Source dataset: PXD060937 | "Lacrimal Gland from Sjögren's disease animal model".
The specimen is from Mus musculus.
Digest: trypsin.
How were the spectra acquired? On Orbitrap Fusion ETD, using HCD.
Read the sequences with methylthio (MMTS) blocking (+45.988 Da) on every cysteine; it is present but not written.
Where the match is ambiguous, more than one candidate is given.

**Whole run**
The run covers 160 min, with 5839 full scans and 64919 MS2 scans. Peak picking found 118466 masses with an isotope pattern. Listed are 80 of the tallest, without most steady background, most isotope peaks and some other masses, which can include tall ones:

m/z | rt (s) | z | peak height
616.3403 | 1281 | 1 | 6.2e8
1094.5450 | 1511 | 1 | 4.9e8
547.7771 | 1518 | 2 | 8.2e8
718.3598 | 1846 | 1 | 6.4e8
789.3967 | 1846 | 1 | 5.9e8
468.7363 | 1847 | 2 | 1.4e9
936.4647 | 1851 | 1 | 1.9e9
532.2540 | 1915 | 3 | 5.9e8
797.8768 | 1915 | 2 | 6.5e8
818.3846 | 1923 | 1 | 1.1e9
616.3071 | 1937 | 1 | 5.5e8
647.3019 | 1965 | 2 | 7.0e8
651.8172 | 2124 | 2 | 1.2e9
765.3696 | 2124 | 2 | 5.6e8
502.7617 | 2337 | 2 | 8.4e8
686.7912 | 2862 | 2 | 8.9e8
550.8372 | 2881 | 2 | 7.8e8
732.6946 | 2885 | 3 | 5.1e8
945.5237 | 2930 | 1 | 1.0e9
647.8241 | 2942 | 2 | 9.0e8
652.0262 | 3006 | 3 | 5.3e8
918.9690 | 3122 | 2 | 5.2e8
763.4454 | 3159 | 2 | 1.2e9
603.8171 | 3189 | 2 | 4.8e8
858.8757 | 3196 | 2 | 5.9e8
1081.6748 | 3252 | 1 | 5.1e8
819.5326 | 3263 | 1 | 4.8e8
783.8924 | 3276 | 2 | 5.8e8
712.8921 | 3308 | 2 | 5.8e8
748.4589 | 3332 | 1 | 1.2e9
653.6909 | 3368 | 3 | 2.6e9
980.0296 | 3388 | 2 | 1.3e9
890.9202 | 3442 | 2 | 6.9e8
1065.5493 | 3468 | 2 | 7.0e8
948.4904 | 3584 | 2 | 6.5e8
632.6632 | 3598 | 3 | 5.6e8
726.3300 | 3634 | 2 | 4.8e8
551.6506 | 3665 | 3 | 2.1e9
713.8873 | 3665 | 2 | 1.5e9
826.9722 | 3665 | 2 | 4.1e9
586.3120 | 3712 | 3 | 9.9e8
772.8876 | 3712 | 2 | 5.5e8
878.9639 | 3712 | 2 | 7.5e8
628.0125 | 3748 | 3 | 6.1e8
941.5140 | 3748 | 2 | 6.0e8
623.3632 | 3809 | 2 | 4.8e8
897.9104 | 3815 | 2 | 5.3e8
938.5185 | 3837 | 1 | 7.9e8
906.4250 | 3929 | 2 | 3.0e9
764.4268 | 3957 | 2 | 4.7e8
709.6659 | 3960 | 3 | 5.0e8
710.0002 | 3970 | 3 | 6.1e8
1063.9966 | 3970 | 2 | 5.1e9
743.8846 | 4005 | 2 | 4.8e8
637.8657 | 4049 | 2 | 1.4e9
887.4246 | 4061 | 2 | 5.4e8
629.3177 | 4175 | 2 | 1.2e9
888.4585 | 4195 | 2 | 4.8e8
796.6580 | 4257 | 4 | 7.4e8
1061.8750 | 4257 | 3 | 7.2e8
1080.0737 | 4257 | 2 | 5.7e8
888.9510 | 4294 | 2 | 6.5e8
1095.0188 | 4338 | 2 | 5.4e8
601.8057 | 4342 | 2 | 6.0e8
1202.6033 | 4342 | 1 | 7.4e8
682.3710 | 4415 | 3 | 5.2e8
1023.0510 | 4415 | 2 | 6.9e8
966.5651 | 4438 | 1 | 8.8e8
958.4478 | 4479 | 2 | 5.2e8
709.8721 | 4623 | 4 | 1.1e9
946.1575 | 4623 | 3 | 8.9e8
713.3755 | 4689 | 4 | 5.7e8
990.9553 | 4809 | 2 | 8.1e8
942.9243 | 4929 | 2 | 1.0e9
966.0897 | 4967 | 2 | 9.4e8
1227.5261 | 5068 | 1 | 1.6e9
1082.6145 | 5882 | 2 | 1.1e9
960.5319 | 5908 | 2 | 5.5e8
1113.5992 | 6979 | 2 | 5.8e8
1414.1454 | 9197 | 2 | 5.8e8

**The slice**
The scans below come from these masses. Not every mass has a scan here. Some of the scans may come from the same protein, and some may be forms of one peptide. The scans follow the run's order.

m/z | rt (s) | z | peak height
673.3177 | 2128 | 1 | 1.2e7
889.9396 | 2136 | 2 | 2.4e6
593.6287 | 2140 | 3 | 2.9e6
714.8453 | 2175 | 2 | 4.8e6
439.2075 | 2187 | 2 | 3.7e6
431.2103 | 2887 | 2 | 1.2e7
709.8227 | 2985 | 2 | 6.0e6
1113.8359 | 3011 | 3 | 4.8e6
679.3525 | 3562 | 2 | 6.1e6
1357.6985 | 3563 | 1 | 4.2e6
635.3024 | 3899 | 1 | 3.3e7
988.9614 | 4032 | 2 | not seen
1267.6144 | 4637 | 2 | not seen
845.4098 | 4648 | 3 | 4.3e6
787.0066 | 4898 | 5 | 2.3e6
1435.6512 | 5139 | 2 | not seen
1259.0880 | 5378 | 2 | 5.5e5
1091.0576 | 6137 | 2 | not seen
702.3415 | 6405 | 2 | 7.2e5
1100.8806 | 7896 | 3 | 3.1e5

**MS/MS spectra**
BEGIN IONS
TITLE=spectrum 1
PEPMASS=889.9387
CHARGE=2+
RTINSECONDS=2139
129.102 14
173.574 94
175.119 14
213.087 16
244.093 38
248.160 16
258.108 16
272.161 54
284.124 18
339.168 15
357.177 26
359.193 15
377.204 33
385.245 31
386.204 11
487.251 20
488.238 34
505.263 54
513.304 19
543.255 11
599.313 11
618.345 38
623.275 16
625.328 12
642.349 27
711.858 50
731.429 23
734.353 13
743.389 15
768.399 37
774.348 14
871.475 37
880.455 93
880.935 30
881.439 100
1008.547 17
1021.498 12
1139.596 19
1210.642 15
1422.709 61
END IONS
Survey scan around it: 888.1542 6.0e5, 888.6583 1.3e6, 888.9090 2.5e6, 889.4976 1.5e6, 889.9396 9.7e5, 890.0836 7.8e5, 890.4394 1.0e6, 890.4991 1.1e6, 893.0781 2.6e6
Rank 1: QDLPDAMKPHEIQEK
Assignment confidence: 90%
Annotated peaks: y1-H2O 129.102, internal PD 213.087, b2 244.093, internal QE 258.108, internal PDA 284.124, b3-H2O 339.168, b3 357.177, y3-H2O 386.204, b6-NH3 623.275, y12++ 711.858, internal PHEIQE 734.353, y13++ 768.399, y7 880.455, prec-H2O++ 880.935, prec-NH3++ 881.439, y8 1008.547, y9 1139.596, y10 1210.642, y12 1422.709

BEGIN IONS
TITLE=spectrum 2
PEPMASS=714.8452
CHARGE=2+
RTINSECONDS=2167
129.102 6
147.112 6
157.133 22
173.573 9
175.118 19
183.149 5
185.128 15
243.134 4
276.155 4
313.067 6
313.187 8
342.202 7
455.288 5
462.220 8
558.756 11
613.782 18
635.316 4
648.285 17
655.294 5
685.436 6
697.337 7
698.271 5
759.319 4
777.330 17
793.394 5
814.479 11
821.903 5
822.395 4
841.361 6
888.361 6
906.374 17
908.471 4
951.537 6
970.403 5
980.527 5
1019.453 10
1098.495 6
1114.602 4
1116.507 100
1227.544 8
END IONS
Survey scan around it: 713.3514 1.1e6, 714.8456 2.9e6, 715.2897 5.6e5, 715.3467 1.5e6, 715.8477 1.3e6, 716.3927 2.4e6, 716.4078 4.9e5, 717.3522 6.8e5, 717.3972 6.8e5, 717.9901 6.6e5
Rank 1: ALQPLEEGEGEEK
Assignment confidence: 99%
Annotated peaks: y1-H2O 129.102, y1 147.112, a2 157.133, b2 185.128, internal LE 243.134, y2 276.155, b3 313.187, y4 462.220, y10++ 558.756, y11-H2O++ 613.782, y6 648.285, internal PLEEGE 655.294, y7-H2O 759.319, y7 777.330, y8-H2O 888.361, y8 906.374, y9 1019.453, y10-H2O 1098.495, y10 1116.507, y11-NH3 1227.544

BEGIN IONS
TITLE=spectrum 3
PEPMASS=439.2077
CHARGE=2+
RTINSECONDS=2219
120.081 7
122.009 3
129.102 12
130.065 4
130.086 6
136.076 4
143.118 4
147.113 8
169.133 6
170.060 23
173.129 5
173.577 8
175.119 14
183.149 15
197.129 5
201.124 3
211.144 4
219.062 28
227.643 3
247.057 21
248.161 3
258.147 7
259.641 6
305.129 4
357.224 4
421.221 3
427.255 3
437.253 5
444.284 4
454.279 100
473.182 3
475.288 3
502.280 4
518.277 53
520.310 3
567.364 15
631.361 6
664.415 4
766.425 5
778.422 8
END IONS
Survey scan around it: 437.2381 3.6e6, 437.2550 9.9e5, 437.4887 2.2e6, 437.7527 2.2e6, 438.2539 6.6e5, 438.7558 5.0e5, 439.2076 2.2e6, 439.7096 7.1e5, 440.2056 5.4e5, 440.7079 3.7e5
Rank 1: CPIPVM(ox)R
Assignment confidence: 95%
Annotated peaks: a1 122.009, y1 175.119, a2 219.062, y4-CH4SO++ 227.643, b2 247.057, y4++ 259.641, y2-NH3 305.129, y3-CH4SO 357.224, y3 421.221, y4-CH4SO 454.279, y4 518.277, y5-CH4SO 567.364, y5 631.361, y6-CH4SO 664.415

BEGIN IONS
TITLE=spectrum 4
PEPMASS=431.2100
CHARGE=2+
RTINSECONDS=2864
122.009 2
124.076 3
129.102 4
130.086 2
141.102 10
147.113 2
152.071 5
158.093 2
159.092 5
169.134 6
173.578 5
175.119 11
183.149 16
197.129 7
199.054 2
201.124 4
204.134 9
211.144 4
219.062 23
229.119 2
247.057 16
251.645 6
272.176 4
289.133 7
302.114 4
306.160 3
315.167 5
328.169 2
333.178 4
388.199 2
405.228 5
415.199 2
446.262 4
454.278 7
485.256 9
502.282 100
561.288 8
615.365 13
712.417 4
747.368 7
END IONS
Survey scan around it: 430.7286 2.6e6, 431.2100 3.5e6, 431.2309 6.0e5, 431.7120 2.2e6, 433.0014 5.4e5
Compared with scan 3, this peptide measures about 16.00 Da lighter. Recurring here: that scan's b2 and y1. Moved by the same mass, divided by the ion's charge: scan 3's y3 to 405.228, y4 to 502.282, y4++ to 251.645, y5 to 615.365.
Rank 1: CPIPVMR
Assignment confidence: 99%
Annotated peaks: a1 122.009, y1-NH3 158.093, internal PV-CO 169.134, y1 175.119, internal PI-CO 183.149, internal PV 197.129, internal PI 211.144, a2 219.062, b2 247.057, y4++ 251.645, y2-NH3 289.133, y2 306.160, internal PVM 328.169, y3-NH3 388.199, y3 405.228, y4-NH3 485.256, y4 502.282, y5 615.365, y6 712.417

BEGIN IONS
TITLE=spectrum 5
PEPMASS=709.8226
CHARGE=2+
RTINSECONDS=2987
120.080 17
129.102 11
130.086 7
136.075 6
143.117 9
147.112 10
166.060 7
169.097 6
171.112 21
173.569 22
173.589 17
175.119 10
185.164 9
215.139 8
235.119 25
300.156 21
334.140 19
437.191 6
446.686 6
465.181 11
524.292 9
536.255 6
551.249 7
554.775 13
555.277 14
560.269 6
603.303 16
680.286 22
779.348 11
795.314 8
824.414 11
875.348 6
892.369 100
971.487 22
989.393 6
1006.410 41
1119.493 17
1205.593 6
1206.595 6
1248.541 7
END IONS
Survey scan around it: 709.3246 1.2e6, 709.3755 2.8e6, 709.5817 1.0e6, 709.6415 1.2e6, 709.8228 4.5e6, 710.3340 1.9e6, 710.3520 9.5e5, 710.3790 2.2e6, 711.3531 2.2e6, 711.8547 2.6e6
Rank 1: VAELNPDENCIR
Assignment confidence: 99%
Annotated peaks: a2 143.117, b2 171.112, y1 175.119, b3 300.156, y7++ 446.686, y4 551.249, y5 680.286, y6 795.314, y7-NH3 875.348, y7 892.369, y8 1006.410, y9 1119.493, y10 1248.541

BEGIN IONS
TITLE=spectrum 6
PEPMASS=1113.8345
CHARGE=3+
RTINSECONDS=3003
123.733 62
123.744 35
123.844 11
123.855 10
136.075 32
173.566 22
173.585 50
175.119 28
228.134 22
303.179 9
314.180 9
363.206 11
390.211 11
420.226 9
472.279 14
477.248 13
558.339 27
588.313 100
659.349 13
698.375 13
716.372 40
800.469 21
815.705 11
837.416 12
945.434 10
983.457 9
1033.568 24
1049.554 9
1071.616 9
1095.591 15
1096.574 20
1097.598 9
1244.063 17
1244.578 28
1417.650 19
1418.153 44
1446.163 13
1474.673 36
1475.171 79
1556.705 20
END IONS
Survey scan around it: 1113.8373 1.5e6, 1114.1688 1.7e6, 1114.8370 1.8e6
Rank 1: none found

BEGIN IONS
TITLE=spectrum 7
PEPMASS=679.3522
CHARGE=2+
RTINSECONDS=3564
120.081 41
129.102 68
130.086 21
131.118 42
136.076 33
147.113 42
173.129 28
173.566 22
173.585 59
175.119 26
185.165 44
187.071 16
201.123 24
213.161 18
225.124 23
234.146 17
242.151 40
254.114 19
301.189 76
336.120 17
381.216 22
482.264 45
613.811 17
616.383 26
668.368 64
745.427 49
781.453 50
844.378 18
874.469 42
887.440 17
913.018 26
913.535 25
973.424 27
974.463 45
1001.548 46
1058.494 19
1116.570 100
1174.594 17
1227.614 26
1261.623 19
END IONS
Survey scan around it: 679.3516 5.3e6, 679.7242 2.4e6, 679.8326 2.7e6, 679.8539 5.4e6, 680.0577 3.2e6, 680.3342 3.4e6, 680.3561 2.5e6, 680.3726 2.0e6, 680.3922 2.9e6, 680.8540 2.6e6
Rank 1: LQDGYISVTFSK
Assignment confidence: 99%
Annotated peaks: imm(F) 120.081, y1-H2O 129.102, y1-NH3 130.086, imm(Y) 136.076, y1 147.113, internal IS-CO 173.129, internal IS 201.123, b2-NH3 225.124, y2 234.146, b2 242.151, internal DGY 336.120, y3 381.216, y4 482.264, y11-H2O++ 613.811, y6 668.368, y7 781.453, y9 1001.548, y10 1116.570, y11-NH3 1227.614

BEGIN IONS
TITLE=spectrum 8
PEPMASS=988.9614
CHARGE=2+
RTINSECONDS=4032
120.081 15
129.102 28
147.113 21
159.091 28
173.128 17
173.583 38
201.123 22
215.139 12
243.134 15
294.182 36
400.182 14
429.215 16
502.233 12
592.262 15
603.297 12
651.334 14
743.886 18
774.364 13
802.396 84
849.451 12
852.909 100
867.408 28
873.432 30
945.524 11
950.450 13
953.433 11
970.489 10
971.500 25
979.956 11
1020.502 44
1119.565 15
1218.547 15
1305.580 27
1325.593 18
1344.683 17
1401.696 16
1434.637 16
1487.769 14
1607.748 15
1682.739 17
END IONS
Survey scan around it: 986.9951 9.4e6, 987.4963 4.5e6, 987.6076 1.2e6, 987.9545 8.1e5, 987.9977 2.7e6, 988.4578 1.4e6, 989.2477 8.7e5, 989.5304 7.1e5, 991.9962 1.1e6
Rank 1: TVMDEGPQVFAPLSDENK
Assignment confidence: 99%
Annotated peaks: imm(F) 120.081, y1-H2O 129.102, y1 147.113, a2 173.128, b2 201.123, y9-NH3++ 502.233, y5 592.262, y7 802.396, y8 873.432, prec-H2O++ 979.956, y9 1020.502, y10 1119.565, y12 1344.683, y13 1401.696

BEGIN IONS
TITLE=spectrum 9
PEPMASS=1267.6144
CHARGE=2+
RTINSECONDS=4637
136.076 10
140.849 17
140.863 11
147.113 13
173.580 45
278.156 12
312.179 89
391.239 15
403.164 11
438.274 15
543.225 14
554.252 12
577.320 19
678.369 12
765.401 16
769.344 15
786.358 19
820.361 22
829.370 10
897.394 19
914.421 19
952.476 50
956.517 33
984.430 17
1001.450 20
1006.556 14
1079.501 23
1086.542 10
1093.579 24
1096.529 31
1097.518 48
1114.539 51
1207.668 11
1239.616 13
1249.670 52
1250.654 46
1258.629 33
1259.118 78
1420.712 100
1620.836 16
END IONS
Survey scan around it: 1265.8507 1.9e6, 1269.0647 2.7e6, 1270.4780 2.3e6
Rank 1: QYQASAHQSIPAMDQLSTWLMK
Assignment confidence: 99%
Annotated peaks: imm(Y) 136.076, y1 147.113, y2 278.156, y3 391.239, b3-NH3 403.164, internal PAMDQ 543.225, y4 577.320, y5 678.369, y6 765.401, b7 786.358, b15-NH3++ 820.361, b8-NH3 897.394, b8 914.421, b9-NH3 984.430, b9 1001.450, y8 1006.556, a10 1086.542, b10-H2O 1096.529, b10-NH3 1097.518, b10 1114.539, prec-H2O++ 1258.629, prec-NH3++ 1259.118, y12 1420.712, y14 1620.836

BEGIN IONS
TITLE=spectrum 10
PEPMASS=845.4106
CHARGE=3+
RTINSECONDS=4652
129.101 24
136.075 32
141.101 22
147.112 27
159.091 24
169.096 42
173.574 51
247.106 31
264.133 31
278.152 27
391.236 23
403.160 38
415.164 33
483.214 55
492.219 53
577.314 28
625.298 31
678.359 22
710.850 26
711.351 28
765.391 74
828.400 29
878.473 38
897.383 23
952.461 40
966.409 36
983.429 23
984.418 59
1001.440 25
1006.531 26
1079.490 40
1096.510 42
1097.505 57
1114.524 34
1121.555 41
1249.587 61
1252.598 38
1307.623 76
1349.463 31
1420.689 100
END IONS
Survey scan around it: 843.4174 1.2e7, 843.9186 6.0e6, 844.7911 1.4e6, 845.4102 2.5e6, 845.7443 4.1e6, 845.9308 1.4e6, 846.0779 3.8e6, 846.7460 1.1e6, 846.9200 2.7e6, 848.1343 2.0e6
The same neutral mass as scan 9, in a different charge state and at about the same time. The peaks in common include that scan's b10, y1, y2, y3, y4, y5, y6 and y12.
Rank 1: QYQASAHQSIPAMDQLSTWLMK
Assignment confidence: 99%
Annotated peaks: y1-H2O 129.101, imm(Y) 136.075, internal PA-CO 141.101, y1 147.112, imm(W) 159.091, internal PA 169.096, a2 264.133, y2 278.152, y3 391.236, b3-NH3 403.160, internal PAMD 415.164, b9-H2O++ 492.219, y4 577.314, y5 678.359, y12++ 710.850, y12++ M+1 711.351, y6 765.391, y7 878.473, b8-NH3 897.383, b9-H2O 983.429, b9-NH3 984.418, b9 1001.440, y8 1006.531, b10-H2O 1096.510, b10-NH3 1097.505, b10 1114.524, y9 1121.555, y10 1252.598, y12 1420.689

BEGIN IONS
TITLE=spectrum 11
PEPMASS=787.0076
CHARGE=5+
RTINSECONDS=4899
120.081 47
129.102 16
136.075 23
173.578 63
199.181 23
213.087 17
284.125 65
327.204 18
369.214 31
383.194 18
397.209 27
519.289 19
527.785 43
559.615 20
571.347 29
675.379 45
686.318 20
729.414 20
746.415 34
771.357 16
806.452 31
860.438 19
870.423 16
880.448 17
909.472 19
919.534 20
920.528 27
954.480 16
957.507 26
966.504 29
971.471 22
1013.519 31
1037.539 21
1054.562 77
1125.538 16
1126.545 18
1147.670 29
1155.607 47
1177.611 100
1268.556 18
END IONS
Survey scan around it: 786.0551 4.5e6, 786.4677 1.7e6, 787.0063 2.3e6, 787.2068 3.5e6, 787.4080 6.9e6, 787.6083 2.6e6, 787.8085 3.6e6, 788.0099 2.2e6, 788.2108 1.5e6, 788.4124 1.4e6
Rank 1: QEAVFEILDKPGETHVIPYEMLHVTPPMSAPDVLK
Assignment confidence: 60%
Also possible: anything else, 40%
Annotated peaks: imm(F) 120.081, y1-H2O 129.102, imm(Y) 136.075, internal PGE 284.125, internal APDV 383.194, y10++ 527.785, y5 571.347, b6-H2O 686.318, y7 729.414, y9 957.507, y10-NH3 1037.539, y10 1054.562, y11 1155.607

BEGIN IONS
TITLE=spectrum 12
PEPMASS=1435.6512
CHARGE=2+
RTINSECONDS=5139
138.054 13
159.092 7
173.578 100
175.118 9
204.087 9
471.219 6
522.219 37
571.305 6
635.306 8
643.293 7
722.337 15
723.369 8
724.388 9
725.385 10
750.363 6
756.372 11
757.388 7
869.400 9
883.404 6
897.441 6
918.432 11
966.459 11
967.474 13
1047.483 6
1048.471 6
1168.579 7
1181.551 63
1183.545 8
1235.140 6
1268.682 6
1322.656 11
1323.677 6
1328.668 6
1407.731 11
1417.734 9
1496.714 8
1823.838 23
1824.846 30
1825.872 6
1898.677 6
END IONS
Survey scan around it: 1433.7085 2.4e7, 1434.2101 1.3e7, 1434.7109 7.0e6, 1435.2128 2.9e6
Rank 1: AQFTDAGNLEPETSLDPQSFSLPTCR
Assignment confidence: 90%
Annotated peaks: y1 175.118, y4 522.219, y5 635.306, internal PETSLD 643.293, y6 722.337, y7 869.400, b9 918.432, b10 1047.483, y10 1181.551, y13 1496.714, y16 1823.838, y16 M+1 1824.846

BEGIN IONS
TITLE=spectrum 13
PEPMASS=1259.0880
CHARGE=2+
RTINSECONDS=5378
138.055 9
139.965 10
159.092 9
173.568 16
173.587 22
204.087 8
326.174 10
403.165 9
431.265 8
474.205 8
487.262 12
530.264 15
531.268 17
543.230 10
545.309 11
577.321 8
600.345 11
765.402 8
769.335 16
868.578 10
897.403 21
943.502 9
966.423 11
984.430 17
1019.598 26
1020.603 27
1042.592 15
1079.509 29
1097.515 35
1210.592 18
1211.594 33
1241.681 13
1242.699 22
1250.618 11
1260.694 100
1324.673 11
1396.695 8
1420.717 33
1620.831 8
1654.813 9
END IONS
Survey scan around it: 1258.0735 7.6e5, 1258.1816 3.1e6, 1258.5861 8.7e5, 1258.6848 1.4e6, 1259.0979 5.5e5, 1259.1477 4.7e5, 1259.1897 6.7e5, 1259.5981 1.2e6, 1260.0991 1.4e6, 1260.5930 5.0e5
Compared with scan 10, this peptide measures about 17.05 Da lighter. Recurring here: scan 10's y4, y6 and y12.
Rank 1: (pyro)-QYQASAHQSIPAMDQLSTWLMK
Assignment confidence: 90%
Annotated peaks: imm(W) 159.092, b3 403.165, b4 474.205, b5-H2O 543.230, y4 577.321, y6 765.402, b7 769.335, b8 897.403, b9-H2O 966.423, b9 984.430, b10-H2O 1079.509, b10 1097.515, y12 1420.717, y14 1620.831

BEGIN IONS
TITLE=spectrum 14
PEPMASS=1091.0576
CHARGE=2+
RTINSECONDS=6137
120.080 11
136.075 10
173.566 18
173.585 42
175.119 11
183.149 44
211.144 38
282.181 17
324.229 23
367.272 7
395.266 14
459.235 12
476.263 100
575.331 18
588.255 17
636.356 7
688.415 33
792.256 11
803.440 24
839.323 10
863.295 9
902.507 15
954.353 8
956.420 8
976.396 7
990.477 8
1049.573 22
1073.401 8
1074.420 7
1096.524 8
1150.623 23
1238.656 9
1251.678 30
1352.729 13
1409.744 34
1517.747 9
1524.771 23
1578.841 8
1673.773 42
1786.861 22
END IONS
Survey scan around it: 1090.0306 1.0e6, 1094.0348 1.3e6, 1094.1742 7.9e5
Rank 1: LAPILCDGTTTFVDLVPGFR
Assignment confidence: 98%
Annotated peaks: imm(F) 120.080, y1 175.119, internal PI-CO 183.149, internal PI 211.144, b3 282.181, internal PIL 324.229, a4 367.272, b4 395.266, y4-NH3 459.235, y4 476.263, y5 575.331, internal PILCD 588.255, y6 688.415, y7 803.440, y8 902.507, y18-NH3++ 990.477, y9 1049.573, y10 1150.623, y11 1251.678, y12 1352.729, y13 1409.744, y14 1524.771, y15 1673.773, y16 1786.861

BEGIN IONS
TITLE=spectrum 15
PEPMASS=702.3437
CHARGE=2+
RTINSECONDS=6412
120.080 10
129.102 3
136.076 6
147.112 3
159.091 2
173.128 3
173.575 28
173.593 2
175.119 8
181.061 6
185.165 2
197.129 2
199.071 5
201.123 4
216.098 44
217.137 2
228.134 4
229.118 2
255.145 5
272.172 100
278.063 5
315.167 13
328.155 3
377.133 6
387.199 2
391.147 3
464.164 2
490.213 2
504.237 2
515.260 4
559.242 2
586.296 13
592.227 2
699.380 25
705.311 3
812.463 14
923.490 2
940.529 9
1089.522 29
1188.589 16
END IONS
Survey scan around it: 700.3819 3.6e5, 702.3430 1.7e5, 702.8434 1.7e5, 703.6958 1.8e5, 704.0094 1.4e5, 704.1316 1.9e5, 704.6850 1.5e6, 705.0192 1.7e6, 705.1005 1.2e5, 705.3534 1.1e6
Rank 1: SQVCQILAQDPR
Assignment confidence: 99%
Annotated peaks: y1 175.119, b2-NH3 199.071, b2 216.098, internal QV 228.134, y2-NH3 255.145, y2 272.172, internal CQ 278.063, b3 315.167, internal QVC 377.133, y3 387.199, internal CQI 391.147, b4 464.164, internal VCQI 490.213, y4 515.260, y5 586.296, b5 592.227, y6 699.380, b6 705.311, y7 812.463, y8-NH3 923.490, y8 940.529, y9 1089.522, y10 1188.589

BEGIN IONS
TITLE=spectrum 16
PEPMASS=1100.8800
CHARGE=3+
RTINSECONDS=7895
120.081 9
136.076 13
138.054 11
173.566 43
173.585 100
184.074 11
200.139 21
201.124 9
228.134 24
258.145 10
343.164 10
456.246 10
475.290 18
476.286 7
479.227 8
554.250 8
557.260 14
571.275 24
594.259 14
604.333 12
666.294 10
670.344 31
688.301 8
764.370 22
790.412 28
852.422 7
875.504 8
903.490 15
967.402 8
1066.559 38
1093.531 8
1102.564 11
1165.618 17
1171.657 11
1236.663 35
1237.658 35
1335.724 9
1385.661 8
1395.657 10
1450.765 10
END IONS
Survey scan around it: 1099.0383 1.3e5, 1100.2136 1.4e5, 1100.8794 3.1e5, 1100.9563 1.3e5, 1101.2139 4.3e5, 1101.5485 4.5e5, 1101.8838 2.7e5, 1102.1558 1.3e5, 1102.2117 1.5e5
Rank 1: NLDLDVPYFADAVSTTENVAVYIWESLQK
Assignment confidence: 90%
Annotated peaks: imm(F) 120.081, imm(Y) 136.076, a2 200.139, internal SL 201.124, b2 228.134, y2-NH3 258.145, b3 343.164, b4 456.246, y4 475.290, internal PYFA 479.227, b5-NH3 554.250, b5 571.275, internal PYFAD 594.259, y5 604.333, b6 670.344, y6 790.412, y7 903.490, y8 1066.559, y9 1165.618, y10 1236.663, y10 M+1 1237.658, y11 1335.724

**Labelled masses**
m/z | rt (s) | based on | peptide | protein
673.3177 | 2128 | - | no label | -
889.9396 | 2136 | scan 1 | QDLPDAMKPHEIQEK | Arf6
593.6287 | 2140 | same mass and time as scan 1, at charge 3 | QDLPDAMKPHEIQEK | Arf6
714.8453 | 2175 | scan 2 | ALQPLEEGEGEEK | Mvp
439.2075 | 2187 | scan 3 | CPIPVM(ox)R | Uncharacterized protein (A0ABJ3HPG1)
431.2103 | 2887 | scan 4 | CPIPVMR | Uncharacterized protein (A0ABJ3HPG1)
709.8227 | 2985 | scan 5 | VAELNPDENCIR | Sqor
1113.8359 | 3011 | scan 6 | no label | -
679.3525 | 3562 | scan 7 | LQDGYISVTFSK | Uncharacterized protein (A0ABJ3HPG1)
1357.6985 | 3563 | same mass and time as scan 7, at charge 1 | LQDGYISVTFSK | Uncharacterized protein (A0ABJ3HPG1)
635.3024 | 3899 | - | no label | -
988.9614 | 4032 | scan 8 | TVMDEGPQVFAPLSDENK | Zw10
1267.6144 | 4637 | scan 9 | QYQASAHQSIPAMDQLSTWLMK | Acad11
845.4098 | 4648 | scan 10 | QYQASAHQSIPAMDQLSTWLMK | Acad11
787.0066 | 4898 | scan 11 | QEAVFEILDKPGETHVIPYEMLHVTPPMSAPDVLK (uncertain) | Sqor, if the peptide is right
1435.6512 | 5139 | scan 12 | AQFTDAGNLEPETSLDPQSFSLPTCR | Zw10
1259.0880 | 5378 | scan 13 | (pyro)-QYQASAHQSIPAMDQLSTWLMK | Acad11
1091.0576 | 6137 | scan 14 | LAPILCDGTTTFVDLVPGFR | Zw10
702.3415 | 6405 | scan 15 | SQVCQILAQDPR | Uncharacterized protein (A0ABJ3HPG1)
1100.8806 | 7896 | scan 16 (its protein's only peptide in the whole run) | NLDLDVPYFADAVSTTENVAVYIWESLQK | Pts (rests on one peptide)

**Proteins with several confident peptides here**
- Scans 3, 4, 7 and 15: 3 peptides of Uncharacterized protein (A0ABJ3HPG1). These scans cover residues 88-111 and 123-129 of its 150 residues.
- Scans 8, 12 and 14: 3 peptides of Centromere/kinetochore protein zw10 homolog (Zw10, O54692). These scans cover residues 453-478, 563-582 and 688-705 of its 779 residues.